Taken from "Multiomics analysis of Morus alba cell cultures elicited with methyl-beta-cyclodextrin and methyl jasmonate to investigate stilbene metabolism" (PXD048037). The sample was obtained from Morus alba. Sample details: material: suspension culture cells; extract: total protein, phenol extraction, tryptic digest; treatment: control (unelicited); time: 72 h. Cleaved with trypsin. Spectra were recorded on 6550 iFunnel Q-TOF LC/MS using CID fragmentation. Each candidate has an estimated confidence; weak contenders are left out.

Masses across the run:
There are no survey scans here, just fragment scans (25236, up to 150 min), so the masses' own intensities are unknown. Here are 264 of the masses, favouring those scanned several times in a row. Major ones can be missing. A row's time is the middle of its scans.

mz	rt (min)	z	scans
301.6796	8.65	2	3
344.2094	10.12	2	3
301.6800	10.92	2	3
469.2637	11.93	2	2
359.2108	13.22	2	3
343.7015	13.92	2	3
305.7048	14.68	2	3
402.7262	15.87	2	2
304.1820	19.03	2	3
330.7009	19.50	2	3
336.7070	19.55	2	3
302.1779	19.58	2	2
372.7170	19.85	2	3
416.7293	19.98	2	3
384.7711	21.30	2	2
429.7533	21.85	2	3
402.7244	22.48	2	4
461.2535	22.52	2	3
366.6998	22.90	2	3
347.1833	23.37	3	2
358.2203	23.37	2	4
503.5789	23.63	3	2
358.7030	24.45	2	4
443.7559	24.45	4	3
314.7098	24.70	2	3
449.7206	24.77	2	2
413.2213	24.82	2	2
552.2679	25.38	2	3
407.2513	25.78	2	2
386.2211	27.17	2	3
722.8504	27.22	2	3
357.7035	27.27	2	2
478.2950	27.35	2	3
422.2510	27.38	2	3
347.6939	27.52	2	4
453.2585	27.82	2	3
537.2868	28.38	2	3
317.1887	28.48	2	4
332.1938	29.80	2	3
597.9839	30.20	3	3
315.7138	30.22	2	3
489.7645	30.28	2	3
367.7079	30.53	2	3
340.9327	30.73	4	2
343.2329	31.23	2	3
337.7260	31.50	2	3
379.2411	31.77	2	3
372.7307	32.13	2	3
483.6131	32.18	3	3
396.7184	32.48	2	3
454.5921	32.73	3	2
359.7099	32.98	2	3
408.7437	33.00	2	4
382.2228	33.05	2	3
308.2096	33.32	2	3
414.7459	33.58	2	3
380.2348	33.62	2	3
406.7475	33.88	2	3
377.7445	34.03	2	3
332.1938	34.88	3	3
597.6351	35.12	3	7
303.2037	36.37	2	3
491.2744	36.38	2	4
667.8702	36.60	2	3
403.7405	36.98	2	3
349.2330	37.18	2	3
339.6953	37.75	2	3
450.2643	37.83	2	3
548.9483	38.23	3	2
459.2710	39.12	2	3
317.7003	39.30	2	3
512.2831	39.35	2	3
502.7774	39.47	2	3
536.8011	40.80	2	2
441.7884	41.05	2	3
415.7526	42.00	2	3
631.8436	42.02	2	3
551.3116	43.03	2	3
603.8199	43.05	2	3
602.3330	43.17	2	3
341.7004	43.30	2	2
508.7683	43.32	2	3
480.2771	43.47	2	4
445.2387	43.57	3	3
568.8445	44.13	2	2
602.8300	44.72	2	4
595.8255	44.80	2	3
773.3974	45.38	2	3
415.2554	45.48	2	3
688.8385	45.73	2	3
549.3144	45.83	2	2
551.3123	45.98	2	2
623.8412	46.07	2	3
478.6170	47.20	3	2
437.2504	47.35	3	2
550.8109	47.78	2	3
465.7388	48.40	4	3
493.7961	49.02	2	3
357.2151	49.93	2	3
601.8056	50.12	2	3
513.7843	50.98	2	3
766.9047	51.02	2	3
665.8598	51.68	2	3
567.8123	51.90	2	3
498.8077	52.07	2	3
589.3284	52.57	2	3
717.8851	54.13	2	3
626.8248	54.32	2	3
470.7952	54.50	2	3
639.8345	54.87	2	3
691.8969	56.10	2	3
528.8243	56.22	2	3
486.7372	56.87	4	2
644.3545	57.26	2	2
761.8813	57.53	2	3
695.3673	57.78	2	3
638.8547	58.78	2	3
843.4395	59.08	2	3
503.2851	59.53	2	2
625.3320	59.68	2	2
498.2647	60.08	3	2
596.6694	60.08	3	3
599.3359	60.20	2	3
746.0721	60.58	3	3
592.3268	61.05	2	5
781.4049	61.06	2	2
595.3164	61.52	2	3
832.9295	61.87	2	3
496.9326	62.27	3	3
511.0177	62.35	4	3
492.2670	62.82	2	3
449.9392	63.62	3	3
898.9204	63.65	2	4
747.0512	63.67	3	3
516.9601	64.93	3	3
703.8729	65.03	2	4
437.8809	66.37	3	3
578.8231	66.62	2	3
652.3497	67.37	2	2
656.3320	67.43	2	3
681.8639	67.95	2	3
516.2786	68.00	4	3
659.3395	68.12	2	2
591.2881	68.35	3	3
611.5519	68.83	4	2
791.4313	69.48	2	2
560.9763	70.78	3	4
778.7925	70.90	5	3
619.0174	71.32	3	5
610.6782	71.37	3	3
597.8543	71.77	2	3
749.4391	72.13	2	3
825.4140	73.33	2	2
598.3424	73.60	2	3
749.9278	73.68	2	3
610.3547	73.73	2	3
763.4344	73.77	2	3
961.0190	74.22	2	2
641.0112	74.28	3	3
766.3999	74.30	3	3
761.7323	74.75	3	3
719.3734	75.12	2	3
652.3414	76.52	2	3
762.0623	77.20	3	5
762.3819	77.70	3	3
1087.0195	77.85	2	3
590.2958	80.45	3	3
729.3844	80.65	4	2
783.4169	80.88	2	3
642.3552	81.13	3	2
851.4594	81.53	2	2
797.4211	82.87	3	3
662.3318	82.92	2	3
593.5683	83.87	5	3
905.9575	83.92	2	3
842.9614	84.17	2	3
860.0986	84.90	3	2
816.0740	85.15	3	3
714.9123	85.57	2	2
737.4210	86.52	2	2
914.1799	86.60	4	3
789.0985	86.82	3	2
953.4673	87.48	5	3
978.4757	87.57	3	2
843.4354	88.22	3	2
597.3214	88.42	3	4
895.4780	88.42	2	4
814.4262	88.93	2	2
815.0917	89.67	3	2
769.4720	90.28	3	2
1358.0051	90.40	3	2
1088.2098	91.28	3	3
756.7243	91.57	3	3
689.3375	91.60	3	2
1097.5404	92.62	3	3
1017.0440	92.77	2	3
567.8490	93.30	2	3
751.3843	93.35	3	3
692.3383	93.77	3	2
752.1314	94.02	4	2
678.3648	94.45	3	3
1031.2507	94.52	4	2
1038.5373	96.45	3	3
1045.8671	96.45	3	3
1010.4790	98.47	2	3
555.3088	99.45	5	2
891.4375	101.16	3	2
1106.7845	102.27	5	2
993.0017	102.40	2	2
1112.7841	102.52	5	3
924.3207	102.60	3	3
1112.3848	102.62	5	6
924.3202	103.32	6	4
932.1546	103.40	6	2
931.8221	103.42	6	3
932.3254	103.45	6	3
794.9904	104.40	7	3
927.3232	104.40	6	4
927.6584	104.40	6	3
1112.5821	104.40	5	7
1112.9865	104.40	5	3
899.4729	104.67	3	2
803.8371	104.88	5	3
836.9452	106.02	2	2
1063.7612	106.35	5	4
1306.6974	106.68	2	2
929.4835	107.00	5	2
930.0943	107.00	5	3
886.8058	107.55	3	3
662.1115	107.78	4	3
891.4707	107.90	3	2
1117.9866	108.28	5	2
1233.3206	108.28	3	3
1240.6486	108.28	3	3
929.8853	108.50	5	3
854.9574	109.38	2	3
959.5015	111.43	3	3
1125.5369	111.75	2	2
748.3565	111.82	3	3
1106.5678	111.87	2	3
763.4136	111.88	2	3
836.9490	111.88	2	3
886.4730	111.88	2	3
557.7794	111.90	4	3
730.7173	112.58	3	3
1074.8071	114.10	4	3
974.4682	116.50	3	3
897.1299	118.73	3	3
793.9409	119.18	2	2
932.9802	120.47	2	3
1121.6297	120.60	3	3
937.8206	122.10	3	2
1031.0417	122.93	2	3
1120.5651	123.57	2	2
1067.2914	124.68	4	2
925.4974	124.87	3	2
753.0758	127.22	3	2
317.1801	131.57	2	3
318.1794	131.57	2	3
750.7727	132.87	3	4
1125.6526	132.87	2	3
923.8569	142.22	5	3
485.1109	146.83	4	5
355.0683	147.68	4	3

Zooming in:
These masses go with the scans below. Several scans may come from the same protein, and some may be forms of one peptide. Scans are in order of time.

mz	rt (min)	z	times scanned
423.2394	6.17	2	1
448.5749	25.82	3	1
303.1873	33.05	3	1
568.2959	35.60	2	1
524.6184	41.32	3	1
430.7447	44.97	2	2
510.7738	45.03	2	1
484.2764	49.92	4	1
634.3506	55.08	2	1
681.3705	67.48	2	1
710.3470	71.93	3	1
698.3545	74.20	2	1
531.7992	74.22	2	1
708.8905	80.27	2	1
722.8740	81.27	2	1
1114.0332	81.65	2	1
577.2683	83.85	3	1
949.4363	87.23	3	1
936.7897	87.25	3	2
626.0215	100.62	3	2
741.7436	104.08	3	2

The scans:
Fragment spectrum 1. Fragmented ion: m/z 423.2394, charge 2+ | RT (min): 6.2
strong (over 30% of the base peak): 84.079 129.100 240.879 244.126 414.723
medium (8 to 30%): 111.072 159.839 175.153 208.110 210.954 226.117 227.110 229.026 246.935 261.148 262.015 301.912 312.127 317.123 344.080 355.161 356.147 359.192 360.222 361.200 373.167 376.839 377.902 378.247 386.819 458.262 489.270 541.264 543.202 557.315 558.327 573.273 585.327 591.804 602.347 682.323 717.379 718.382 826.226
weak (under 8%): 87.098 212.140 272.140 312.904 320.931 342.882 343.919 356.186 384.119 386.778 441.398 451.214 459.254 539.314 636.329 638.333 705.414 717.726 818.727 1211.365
Best hit: KDELVNK
Estimated confidence: strong
Alternative assignments: none close
Source protein: Uncharacterized protein (L484_001899, W9RXE9, Morus notabilis)
Ion assignments: 84.079 immonium K-NH3, 226.117 b2-H2O, 244.126 b2, 355.161 b3-H2O, 356.147 b3-NH3, 359.192 y6 2+, 360.222 y3, 373.167 b3, 414.723 precursor-NH3 2+, 585.327 b5, 602.347 y5, 717.379 y6

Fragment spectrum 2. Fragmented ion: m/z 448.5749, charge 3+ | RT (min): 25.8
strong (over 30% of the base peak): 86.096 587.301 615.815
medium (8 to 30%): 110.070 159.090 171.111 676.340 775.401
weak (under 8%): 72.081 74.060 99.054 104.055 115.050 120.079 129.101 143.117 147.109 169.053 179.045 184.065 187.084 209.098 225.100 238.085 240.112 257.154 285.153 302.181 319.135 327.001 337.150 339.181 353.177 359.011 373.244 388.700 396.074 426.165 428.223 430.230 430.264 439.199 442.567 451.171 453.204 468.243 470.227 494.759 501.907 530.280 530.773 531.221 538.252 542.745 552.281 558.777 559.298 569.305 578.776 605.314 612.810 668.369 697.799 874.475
Best hit: LGGGANVVAHGYTK
Estimated confidence: very strong
Alternative assignments: none close
Source protein: Putative aquaporin PIP1-4 (L484_024265, W9QHC5, Morus notabilis)
Ion assignments: 72.081 immonium V, 74.060 y1 2+, 86.096 immonium L/I, 110.070 immonium H, 115.050 internal-GG, 129.101 y1-H2O, 143.117 a2, 171.111 b2, 285.153 b4, 430.230 b10-NH3 2+, 442.567 precursor-H2O 3+, 453.204 b6-NH3, 468.243 y4, 470.227 b6, 494.759 y9 2+, 530.280 y10 2+, 552.281 b7-NH3, 569.305 b7, 587.301 y12 2+, 605.314 y5, 615.815 y13 2+, 668.369 b8, 676.340 y6, 775.401 y7, 874.475 y8

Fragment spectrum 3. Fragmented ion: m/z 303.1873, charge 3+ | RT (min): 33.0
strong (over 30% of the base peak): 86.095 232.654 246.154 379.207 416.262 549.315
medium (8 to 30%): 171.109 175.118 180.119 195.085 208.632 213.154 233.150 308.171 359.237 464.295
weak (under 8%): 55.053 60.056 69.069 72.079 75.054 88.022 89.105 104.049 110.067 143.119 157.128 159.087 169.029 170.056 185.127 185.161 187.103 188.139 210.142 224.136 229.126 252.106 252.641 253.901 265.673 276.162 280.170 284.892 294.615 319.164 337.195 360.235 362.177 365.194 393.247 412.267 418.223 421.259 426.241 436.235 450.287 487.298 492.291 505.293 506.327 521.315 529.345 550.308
Best hit: LIHGAGIAR
Estimated confidence: strong
Alternative assignments: none close
Source protein: Pentacotripeptide-repeat region of PRORP domain-containing protein (L484_022712, W9T0E2, Morus notabilis)
Ion assignments: 86.095 immonium L/I, 175.118 y1, 185.127 internal-IA, 195.085 internal-HG, 208.632 y4 2+, 229.126 y2-NH3, 246.154 y2, 308.171 internal-IHG, 359.237 y3, 379.207 internal-IHGA, 416.262 y4, 421.259 b4, 464.295 a5, 487.298 y5, 492.291 b5, 521.315 a6, 549.315 b6

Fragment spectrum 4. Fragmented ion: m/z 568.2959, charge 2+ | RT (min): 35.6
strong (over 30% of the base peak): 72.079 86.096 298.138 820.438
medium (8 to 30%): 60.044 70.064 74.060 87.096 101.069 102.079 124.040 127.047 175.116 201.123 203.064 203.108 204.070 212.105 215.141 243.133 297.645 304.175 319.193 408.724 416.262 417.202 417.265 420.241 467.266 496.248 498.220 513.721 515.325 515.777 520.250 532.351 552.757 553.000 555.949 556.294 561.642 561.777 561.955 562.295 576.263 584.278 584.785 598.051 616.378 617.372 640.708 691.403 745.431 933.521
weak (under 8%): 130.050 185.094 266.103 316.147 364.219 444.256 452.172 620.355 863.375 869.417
Best hit: DSLEASITTAK
Estimated confidence: very strong
Alternative assignments: none close
Source protein: Adenylyl cyclase-associated protein (L484_027433, W9S8N2, Morus notabilis)
Ion assignments: 60.044 immonium S, 74.060 immonium T, 86.096 immonium L/I, 201.123 y2-NH3, 203.064 b2, 298.138 b3-H2O, 316.147 b3, 319.193 y3, 420.241 y4, 467.266 y9 2+, 498.220 b5-H2O, 515.325 y5-H2O, 620.355 y6, 691.403 y7, 820.438 y8, 933.521 y9

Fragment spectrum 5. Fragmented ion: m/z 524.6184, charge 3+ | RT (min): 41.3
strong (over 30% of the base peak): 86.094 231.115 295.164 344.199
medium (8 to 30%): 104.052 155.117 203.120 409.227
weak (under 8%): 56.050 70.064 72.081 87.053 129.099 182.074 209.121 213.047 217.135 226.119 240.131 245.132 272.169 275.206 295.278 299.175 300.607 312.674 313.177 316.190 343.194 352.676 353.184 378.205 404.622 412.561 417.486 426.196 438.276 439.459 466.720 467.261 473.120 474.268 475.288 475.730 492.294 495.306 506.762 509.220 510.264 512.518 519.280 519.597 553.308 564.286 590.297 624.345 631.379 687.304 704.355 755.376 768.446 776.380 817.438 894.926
Best hit: DRPALAMLNDAEKK
Estimated confidence: strong
Alternative assignments: none close
Source protein: Cysteine synthase (L484_012393, W9QLN4, Morus notabilis)
Ion assignments: 70.064 immonium P, 86.094 immonium L/I, 104.052 immonium M, 275.206 y2, 312.674 b6 2+, 352.676 y6 2+, 409.227 y7 2+, 475.288 y4, 510.264 y9 2+, 553.308 b5, 624.345 b6, 704.355 y6, 755.376 b7, 817.438 y7

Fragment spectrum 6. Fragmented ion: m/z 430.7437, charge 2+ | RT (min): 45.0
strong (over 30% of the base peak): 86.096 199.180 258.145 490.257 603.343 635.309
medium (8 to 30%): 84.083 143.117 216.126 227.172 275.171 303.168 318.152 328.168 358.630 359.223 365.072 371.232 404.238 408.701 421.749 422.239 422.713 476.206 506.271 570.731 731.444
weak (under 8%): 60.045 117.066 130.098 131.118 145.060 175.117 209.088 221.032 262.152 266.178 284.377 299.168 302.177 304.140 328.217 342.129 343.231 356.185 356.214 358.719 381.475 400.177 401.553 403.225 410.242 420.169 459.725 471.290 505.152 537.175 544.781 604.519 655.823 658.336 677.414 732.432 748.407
Best hit: SGILSLDR
Estimated confidence: strong
Alternative assignments: none close
Source protein: Heat shock 70 kDa protein 17 (L484_017703, W9SM97, Morus notabilis)
Ion assignments: 60.045 a1, 86.096 immonium L/I, 117.066 a2, 145.060 b2, 175.117 y1, 258.145 b3, 302.177 y5 2+, 343.231 a4, 358.719 y6 2+, 371.232 b4, 403.225 y3, 422.239 precursor-NH3 2+, 490.257 y4, 603.343 y5

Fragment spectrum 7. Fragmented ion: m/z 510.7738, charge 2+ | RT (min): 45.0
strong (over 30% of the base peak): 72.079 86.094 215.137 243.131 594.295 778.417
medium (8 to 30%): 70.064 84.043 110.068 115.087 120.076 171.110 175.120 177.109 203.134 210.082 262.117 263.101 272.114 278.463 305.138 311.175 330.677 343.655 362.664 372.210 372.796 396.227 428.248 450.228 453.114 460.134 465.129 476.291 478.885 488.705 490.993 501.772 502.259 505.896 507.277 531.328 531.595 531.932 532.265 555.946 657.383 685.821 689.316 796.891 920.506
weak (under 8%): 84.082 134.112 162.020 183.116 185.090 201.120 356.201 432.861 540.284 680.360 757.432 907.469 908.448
Best hit: LEALSAGGFR
Estimated confidence: strong
Alternative assignments: none close
Source protein: Adenylyl cyclase-associated protein (L484_027433, W9S8N2, Morus notabilis)
Ion assignments: 86.094 immonium L/I, 175.120 y1, 215.137 a2, 243.131 b2, 262.117 internal-GGF, 501.772 precursor-H2O 2+, 502.259 precursor-NH3 2+, 507.277 y5, 594.295 y6, 778.417 y8, 907.469 y9

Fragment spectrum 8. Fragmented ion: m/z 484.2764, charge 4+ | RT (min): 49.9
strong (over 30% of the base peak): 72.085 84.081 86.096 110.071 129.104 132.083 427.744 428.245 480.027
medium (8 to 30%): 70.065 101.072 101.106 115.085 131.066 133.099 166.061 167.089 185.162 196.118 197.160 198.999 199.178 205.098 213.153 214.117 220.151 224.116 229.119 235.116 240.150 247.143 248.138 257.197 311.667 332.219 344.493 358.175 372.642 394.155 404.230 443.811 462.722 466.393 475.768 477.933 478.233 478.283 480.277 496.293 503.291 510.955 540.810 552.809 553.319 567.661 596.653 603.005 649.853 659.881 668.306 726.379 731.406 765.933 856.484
Best hit: KQFVIDVLHPGRPNVSK
Estimated confidence: moderate
Alternative assignments: none close
Source protein: 40S ribosomal protein S24 (L484_006178, W9QSW1, Morus notabilis), if the peptide is right
Ion assignments: 70.065 immonium P, 84.081 immonium K-NH3, 86.096 immonium L/I, 101.106 a1, 110.071 immonium H, 404.230 b3, 427.744 y8 2+, 428.245 y8 2+ isotope, 477.933 y13 3+, 480.027 precursor-NH3 4+, 480.277 precursor-NH3 4+ isotope, 503.291 b4, 510.955 y14 3+, 540.810 b9 2+, 552.809 y10 2+, 567.661 b15 3+, 596.653 b16 3+, 731.406 b6, 765.933 y14 2+

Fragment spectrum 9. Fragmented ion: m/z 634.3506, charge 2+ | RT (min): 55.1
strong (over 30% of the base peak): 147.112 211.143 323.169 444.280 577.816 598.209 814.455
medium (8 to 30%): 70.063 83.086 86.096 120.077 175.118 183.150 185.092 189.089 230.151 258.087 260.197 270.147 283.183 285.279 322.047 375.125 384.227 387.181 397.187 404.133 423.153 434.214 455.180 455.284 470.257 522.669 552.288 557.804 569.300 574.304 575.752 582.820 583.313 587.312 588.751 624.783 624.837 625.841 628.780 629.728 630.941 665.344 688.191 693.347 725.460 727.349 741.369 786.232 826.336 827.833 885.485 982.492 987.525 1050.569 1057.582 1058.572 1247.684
Best hit: IPATAPC[Carbamidomethyl]IPSIK
Estimated confidence: strong
Alternative assignments: none close
Source protein: Uncharacterized protein (L484_001779, W9QU78, Morus notabilis)
Ion assignments: 70.063 immonium P, 86.096 immonium L/I, 147.112 y1, 183.150 a2, 211.143 b2, 260.197 y2, 270.147 internal-PAT, 444.280 y4, 569.300 y11-NH3 2+, 577.816 y11 2+, 625.841 precursor-NH3 2+, 693.347 b7-H2O, 814.455 y7, 885.485 y8, 1057.582 y10

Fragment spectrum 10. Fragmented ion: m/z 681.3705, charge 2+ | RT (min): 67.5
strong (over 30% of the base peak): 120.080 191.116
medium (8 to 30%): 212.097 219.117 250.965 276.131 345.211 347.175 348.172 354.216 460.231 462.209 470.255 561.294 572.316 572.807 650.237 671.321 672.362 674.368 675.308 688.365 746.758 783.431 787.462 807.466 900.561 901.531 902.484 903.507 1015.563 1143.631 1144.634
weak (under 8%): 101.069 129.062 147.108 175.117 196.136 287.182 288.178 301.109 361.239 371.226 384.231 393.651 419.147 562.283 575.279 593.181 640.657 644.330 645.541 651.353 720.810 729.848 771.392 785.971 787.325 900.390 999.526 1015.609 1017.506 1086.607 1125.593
Best hit: AFGADLILTDPTK
Estimated confidence: very strong
Alternative assignments: none close
Source protein: Cysteine synthase (L484_012393, W9QLN4, Morus notabilis)
Ion assignments: 120.080 immonium F, 191.116 a2, 219.117 b2, 276.131 b3, 345.211 y3, 347.175 b4, 561.294 y5, 572.316 y11 2+, 575.279 b6, 672.362 precursor-H2O 2+, 674.368 y6, 688.365 b7, 783.431 b8-H2O, 787.462 y7, 902.484 b9, 999.526 b10-H2O, 1015.563 y9, 1017.506 b10, 1086.607 y10, 1125.593 y11-H2O, 1143.631 y11, 1144.634 y11 isotope

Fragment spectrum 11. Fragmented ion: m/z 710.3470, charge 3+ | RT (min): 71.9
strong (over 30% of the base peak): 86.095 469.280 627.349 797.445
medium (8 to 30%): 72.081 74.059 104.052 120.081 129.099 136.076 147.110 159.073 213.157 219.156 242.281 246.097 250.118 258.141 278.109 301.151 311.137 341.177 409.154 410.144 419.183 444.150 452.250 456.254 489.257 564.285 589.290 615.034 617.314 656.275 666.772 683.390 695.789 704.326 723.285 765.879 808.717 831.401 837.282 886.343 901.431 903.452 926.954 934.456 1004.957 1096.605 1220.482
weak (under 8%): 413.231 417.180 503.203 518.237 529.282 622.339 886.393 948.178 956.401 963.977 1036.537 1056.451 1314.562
Best hit: NYMDAQYFGEIGIGTPPQK
Estimated confidence: strong
Alternative assignments: none close
Source protein: Aspartic proteinase (L484_008067, W9RRG4, Morus notabilis)
Ion assignments: 74.059 y1 2+, 86.095 immonium L/I, 104.052 immonium M, 120.081 immonium F, 136.076 immonium Y, 147.110 y1, 250.118 a2, 258.141 y2-NH3, 278.109 b2, 311.137 internal-YF, 409.154 b3, 452.250 y4-NH3, 469.280 y4, 622.339 y12 2+, 627.349 y6, 704.326 precursor-H2O 3+, 723.285 b6, 797.445 y8, 886.343 b7, 1096.605 y11, 1314.562 b11-H2O

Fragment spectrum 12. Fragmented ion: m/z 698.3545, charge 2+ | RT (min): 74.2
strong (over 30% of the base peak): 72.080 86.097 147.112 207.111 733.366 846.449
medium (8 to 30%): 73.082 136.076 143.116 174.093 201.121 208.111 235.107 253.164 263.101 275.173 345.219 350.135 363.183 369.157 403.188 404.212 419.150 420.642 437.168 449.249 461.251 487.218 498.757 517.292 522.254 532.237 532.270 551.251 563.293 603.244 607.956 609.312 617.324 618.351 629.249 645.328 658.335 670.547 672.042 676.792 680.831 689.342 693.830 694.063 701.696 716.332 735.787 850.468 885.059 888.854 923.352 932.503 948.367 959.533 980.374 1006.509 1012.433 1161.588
Best hit: SFDSLLDTLQEK
Estimated confidence: very strong
Alternative assignments: none close
Source protein: Uncharacterized protein (L484_001779, W9QU78, Morus notabilis)
Ion assignments: 86.097 immonium L/I, 147.112 y1, 201.121 internal-SL, 207.111 a2, 235.107 b2, 263.101 internal-FD, 350.135 b3, 404.212 y3, 419.150 b4-H2O, 437.168 b4, 517.292 y4, 532.237 b5-H2O, 618.351 y5, 645.328 b6-H2O, 689.342 precursor-H2O 2+, 716.332 y6-NH3, 733.366 y6, 846.449 y7, 959.533 y8, 1161.588 y10

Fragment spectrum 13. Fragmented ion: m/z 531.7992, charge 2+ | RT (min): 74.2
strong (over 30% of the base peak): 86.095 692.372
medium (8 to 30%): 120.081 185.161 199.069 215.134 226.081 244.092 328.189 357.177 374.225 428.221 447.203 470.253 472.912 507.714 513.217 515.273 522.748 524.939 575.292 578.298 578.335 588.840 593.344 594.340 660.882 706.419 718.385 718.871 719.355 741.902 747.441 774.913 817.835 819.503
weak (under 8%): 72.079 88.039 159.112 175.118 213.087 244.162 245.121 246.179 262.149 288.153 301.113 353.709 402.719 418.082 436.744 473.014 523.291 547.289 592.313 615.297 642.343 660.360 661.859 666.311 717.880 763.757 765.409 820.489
Best hit: NEILAFLSR
Estimated confidence: very strong
Alternative assignments: none close
Source protein: Sucrose synthase (L484_019552, W9S3U8, Morus notabilis)
Ion assignments: 86.095 immonium L/I, 120.081 immonium F, 175.118 y1, 226.081 b2-H2O, 244.092 b2, 245.121 y2-NH3, 262.149 y2, 353.709 y6 2+, 357.177 b3, 470.253 b4, 523.291 precursor-NH3 2+, 593.344 y5, 706.419 y6, 819.503 y7

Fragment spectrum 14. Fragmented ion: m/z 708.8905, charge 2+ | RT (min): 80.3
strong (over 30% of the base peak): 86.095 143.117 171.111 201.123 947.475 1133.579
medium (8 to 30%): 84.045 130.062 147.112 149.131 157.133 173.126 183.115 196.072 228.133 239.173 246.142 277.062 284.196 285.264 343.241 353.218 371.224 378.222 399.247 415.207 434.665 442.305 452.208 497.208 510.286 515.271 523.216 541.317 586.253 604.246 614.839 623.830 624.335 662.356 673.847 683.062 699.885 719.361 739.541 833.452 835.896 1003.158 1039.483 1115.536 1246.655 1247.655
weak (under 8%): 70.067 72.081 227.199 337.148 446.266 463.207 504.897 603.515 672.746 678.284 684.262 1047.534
Best hit: AVLSVDLGSEWLK
Estimated confidence: very strong
Alternative assignments: none close
Source protein: Heat shock 70 kDa protein 17 (L484_017703, W9SM97, Morus notabilis)
Ion assignments: 72.081 immonium V, 84.045 immonium E-H2O, 86.095 immonium L/I, 143.117 a2, 147.112 y1, 171.111 b2, 173.126 internal-LS-CO, 201.123 internal-LS, 284.196 b3, 353.218 b4-H2O, 371.224 b4, 446.266 y3, 515.271 y9-NH3 2+, 614.839 y11-H2O 2+, 623.830 y11 2+, 662.356 y5, 699.885 precursor-H2O 2+, 719.361 y6, 947.475 y8, 1133.579 y10, 1246.655 y11, 1247.655 y11 isotope

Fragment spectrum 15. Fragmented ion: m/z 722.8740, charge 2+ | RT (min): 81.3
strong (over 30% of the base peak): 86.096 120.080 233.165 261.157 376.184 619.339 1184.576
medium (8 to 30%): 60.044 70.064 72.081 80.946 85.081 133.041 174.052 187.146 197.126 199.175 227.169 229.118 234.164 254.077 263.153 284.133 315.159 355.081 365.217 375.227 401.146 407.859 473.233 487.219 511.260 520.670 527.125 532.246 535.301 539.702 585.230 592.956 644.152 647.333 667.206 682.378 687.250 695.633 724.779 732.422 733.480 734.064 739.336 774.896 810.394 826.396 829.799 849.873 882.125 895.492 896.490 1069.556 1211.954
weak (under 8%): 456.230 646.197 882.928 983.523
Best hit: FIDSSYLPFDIK
Estimated confidence: very strong
Alternative assignments: none close
Source protein: Heat shock 70 kDa protein 17 (L484_017703, W9SM97, Morus notabilis)
Ion assignments: 60.044 immonium S, 70.064 immonium P, 86.096 immonium L/I, 120.080 immonium F, 229.118 internal-ID, 233.165 a2, 261.157 b2, 375.227 y3, 376.184 b3, 532.246 b5-H2O, 619.339 y5, 732.422 y6, 826.396 b7, 895.492 y7, 1069.556 y9, 1184.576 y10

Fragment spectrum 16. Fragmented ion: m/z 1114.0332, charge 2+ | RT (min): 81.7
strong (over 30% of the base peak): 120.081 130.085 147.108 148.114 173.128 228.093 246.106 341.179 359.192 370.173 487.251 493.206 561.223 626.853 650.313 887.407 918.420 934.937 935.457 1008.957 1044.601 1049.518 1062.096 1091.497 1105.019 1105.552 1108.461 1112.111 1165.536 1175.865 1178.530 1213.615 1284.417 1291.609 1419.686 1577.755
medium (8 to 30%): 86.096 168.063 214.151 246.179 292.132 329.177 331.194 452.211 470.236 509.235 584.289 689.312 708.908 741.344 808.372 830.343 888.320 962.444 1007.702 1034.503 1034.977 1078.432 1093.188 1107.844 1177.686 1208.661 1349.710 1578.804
Best hit: SASIQYGTGAISGFFSEDYVK
Estimated confidence: very strong
Alternative assignments: none close
Source protein: Aspartic proteinase (L484_008067, W9RRG4, Morus notabilis)
Ion assignments: 86.096 immonium L/I, 120.081 immonium F, 130.085 y1-NH3, 228.093 b3-H2O, 246.106 b3, 246.179 y2, 331.194 a4, 341.179 b4-H2O, 359.192 b4, 487.251 b5, 650.313 b6, 689.312 b7-H2O, 808.372 b8, 887.407 y7, 918.420 b10-H2O, 934.937 y17 2+, 1034.503 y8, 1034.977 y19 2+, 1049.518 b11, 1091.497 y9, 1105.019 precursor-H2O 2+, 1178.530 y10, 1291.609 y11, 1419.686 y13, 1577.755 y15

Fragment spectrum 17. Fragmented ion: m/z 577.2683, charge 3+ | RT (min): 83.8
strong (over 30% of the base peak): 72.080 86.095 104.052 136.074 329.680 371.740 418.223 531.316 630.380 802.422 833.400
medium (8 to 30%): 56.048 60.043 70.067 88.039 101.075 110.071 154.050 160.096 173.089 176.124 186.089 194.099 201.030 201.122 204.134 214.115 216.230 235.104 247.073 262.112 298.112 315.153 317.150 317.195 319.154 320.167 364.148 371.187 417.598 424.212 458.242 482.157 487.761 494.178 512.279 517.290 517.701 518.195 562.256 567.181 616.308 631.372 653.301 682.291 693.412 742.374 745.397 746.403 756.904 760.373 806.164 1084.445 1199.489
Best hit: GYWQFDMGDVLVDGK
Estimated confidence: very strong
Alternative assignments: none close
Source protein: Aspartic proteinase (L484_008067, W9RRG4, Morus notabilis)
Ion assignments: 72.080 immonium V, 86.095 immonium L/I, 88.039 immonium D, 104.052 immonium M, 136.074 immonium Y, 204.134 y2, 319.154 y3, 418.223 y4, 458.242 y9-H2O 2+, 518.195 b4-NH3, 531.316 y5, 630.380 y6, 653.301 y12-H2O 2+, 682.291 b5, 745.397 y7, 802.422 y8, 1199.489 b10

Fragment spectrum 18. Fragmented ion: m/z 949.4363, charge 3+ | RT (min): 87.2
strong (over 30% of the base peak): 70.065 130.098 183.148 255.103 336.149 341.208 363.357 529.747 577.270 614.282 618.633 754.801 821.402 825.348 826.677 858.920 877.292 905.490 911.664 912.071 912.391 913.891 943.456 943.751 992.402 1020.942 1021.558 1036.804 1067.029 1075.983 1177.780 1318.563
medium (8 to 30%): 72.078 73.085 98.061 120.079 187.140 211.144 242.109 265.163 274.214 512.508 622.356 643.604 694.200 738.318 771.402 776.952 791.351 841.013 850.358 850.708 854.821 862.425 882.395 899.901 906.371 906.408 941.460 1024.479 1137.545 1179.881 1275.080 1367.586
Best hit: LPSPMGESAVDC[Carbamidomethyl]GSLSSLPDVSFTIGGK, carrying a calcium ion in place of two protons (+37.947 Da) at an undetermined site
Estimated confidence: very weak
Alternative assignments: none close
Source protein: Aspartic proteinase (L484_008067, W9RRG4, Morus notabilis), if the peptide is right
Ion assignments: 70.065 immonium P, 72.078 immonium V, 120.079 immonium F, 183.148 a2, 211.144 b2, 529.747 y10 2+, 622.356 y6, 943.751 precursor-NH3 3+, 1024.479 y20 2+, 1275.080 y25 2+, 1318.563 y26 2+

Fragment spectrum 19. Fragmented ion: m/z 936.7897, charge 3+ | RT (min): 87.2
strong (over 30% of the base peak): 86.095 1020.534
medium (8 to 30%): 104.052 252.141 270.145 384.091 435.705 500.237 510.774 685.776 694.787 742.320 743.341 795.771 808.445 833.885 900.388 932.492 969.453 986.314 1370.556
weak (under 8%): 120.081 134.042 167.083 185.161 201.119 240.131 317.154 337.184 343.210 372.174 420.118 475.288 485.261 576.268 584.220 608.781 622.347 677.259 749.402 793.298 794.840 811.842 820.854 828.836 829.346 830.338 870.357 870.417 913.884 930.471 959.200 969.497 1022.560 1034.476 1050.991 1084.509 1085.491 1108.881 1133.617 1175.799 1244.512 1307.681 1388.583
Best hit: LPSPMGESAVDC[Carbamidomethyl]GSLSSLPDVSFTIGGK
Estimated confidence: strong
Alternative assignments: none close
Source protein: Aspartic proteinase (L484_008067, W9RRG4, Morus notabilis)
Ion assignments: 86.095 immonium L/I, 104.052 immonium M, 120.081 immonium F, 420.118 internal-DC[Carbamidomethyl]GS, 475.288 y5, 510.774 y10 2+, 622.347 y6, 808.445 y8, 870.417 b9, 969.453 b10, 1020.534 y10, 1084.509 b11, 1133.617 y11, 1244.512 b12, 1307.681 y13, 1370.556 b14-H2O, 1388.583 b14

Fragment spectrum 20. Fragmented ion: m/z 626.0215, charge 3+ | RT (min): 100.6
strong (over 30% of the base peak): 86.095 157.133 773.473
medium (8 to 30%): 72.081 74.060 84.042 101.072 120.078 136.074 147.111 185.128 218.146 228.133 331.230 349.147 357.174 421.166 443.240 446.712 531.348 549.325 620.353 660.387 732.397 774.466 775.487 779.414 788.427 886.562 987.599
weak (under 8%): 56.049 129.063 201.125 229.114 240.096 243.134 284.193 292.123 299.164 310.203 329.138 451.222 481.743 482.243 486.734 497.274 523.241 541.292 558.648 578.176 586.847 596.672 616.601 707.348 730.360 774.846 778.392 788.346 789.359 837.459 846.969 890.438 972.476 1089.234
Best hit: AIVEQYGQTIIESLLAK
Estimated confidence: very strong
Alternative assignments: none close
Source protein: Aspartic proteinase (L484_008067, W9RRG4, Morus notabilis)
Ion assignments: 72.081 immonium V, 74.060 y1 2+, 86.095 immonium L/I, 136.074 immonium Y, 147.111 y1, 157.133 a2, 185.128 b2, 201.125 y2-NH3, 218.146 y2, 229.114 internal-VE, 243.134 internal-IE, 284.193 b3, 331.230 y3, 349.147 internal-QYG, 357.174 internal-VEQ, 421.166 internal-EQY, 531.348 y5, 541.292 b5, 549.325 y10-H2O 2+, 586.847 y11 2+, 660.387 y6, 732.397 y13 2+, 773.473 y7, 788.427 y14-NH3 2+, 837.459 y15-H2O 2+, 886.562 y8, 972.476 b9-H2O, 987.599 y9

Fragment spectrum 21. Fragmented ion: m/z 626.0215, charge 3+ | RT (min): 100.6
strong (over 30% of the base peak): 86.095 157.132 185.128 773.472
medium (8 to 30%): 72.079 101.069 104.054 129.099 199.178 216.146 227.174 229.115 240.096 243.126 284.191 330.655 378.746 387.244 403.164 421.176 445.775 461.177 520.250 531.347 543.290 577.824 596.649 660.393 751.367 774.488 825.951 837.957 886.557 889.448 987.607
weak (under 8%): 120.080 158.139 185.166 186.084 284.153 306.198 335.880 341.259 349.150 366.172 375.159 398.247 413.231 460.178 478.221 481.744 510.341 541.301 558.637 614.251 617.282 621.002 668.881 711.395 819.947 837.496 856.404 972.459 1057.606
The same precursor as scan 20 and at about the same time. Recurring here: that scan's b2, b3, b5, y5, y6, y7, y8 and y9.
Best hit: AIVEQYGQTIIESLLAK
Estimated confidence: very strong
Alternative assignments: none close
Source protein: Aspartic proteinase (L484_008067, W9RRG4, Morus notabilis)
Ion assignments: 72.079 immonium V, 86.095 immonium L/I, 157.132 a2, 185.128 b2, 227.174 internal-II, 284.191 b3, 349.150 internal-QYG, 387.244 y7 2+, 531.347 y5, 541.301 b5, 660.393 y6, 773.472 y7, 837.957 y15-NH3 2+, 886.557 y8, 889.448 b8, 987.607 y9

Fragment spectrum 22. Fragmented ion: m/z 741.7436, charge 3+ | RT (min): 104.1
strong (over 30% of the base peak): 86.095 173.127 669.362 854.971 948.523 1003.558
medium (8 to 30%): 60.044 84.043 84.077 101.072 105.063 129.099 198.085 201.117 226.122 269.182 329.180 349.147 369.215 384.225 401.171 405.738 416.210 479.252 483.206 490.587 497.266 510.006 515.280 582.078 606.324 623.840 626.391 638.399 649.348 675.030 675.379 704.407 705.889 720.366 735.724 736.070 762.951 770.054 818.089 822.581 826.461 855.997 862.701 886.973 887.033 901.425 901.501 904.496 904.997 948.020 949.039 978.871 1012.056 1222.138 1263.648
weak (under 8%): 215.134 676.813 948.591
Best hit: SLQSVGQIIGEVLRPLDNER
Estimated confidence: strong
Alternative assignments: none close
Source protein: 26S protease regulatory subunit S10B-B-like protein (L484_000876, W9S5D2, Morus notabilis)
Ion assignments: 60.044 a1, 84.043 immonium E-H2O, 86.095 immonium L/I, 101.072 immonium Q, 173.127 a2, 329.180 b3, 401.171 y3-NH3, 416.210 b4, 497.266 b5-H2O, 515.280 b5, 649.348 y11 2+, 705.889 y12 2+, 735.724 precursor-H2O 3+, 736.070 precursor-NH3 3+, 826.461 y14 2+, 854.971 y15 2+, 904.496 y16 2+, 904.997 y16 2+ isotope, 948.020 y17 2+, 948.523 y17 2+ isotope, 1012.056 y18 2+

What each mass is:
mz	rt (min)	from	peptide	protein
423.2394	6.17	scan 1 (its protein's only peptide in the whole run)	KDELVNK	Uncharacterized protein (W9RXE9) (rests on one peptide)
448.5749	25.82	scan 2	LGGGANVVAHGYTK	Putative aquaporin PIP1-4 (W9QHC5)
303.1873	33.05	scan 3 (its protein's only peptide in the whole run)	LIHGAGIAR	Pentacotripeptide-repeat region of PRORP domain-containing protein (W9T0E2) (rests on one peptide)
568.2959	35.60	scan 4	DSLEASITTAK	Adenylyl cyclase-associated protein (W9S8N2)
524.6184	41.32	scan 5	DRPALAMLNDAEKK	Cysteine synthase (W9QLN4)
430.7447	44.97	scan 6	SGILSLDR	Heat shock 70 kDa protein 17 (W9SM97)
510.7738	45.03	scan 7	LEALSAGGFR	Adenylyl cyclase-associated protein (W9S8N2)
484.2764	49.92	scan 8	KQFVIDVLHPGRPNVSK (uncertain)	40S ribosomal protein S24 (W9QSW1), if the peptide is right
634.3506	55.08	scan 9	IPATAPC[Carbamidomethyl]IPSIK	Uncharacterized protein (W9QU78)
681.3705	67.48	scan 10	AFGADLILTDPTK	Cysteine synthase (W9QLN4)
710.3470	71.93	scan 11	NYMDAQYFGEIGIGTPPQK	Aspartic proteinase (W9RRG4)
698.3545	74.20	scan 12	SFDSLLDTLQEK	Uncharacterized protein (W9QU78)
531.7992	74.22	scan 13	NEILAFLSR	Sucrose synthase (W9S3U8)
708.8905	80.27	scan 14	AVLSVDLGSEWLK	Heat shock 70 kDa protein 17 (W9SM97)
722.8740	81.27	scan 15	FIDSSYLPFDIK	Heat shock 70 kDa protein 17 (W9SM97)
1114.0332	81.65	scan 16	SASIQYGTGAISGFFSEDYVK	Aspartic proteinase (W9RRG4)
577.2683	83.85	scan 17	GYWQFDMGDVLVDGK	Aspartic proteinase (W9RRG4)
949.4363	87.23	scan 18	LPSPMGESAVDC[Carbamidomethyl]GSLSSLPDVSFTIGGK plus a calcium ion in place of two protons (+37.947 Da), site not determined (only a guess)	Aspartic proteinase (W9RRG4), if the peptide is right
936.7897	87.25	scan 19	LPSPMGESAVDC[Carbamidomethyl]GSLSSLPDVSFTIGGK	Aspartic proteinase (W9RRG4)
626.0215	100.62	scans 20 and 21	AIVEQYGQTIIESLLAK	Aspartic proteinase (W9RRG4)
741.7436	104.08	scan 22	SLQSVGQIIGEVLRPLDNER	26S protease regulatory subunit S10B-B-like protein (W9S5D2)

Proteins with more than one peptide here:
- Scans 4 and 7: 2 peptides of Adenylyl cyclase-associated protein (L484_027433, W9S8N2, Morus notabilis). These scans cover residues 16-25 and 420-430 of its 627 residues.
- Scans 5 and 10: 2 peptides of Cysteine synthase (L484_012393, W9QLN4, Morus notabilis). These scans cover residues 98-111 and 162-174 of its 372 residues.
- Scans 6, 14 and 15: 3 peptides of Heat shock 70 kDa protein 17 (L484_017703, W9SM97, Morus notabilis). These scans cover residues 25-37, 108-119 and 533-540 of its 878 residues.
- Scans 9 and 12: 2 peptides of Uncharacterized protein (L484_001779, W9QU78, Morus notabilis). These scans cover residues 219-230 and 427-438 of its 447 residues.
- Scans 11, 16, 17, 19, 20 and 21: 5 peptides of Aspartic proteinase (L484_008067, W9RRG4, Morus notabilis). These scans cover residues 84-102, 147-167, 267-281, 327-343 and 422-449 of its 514 residues. Scan 18 may belong here too.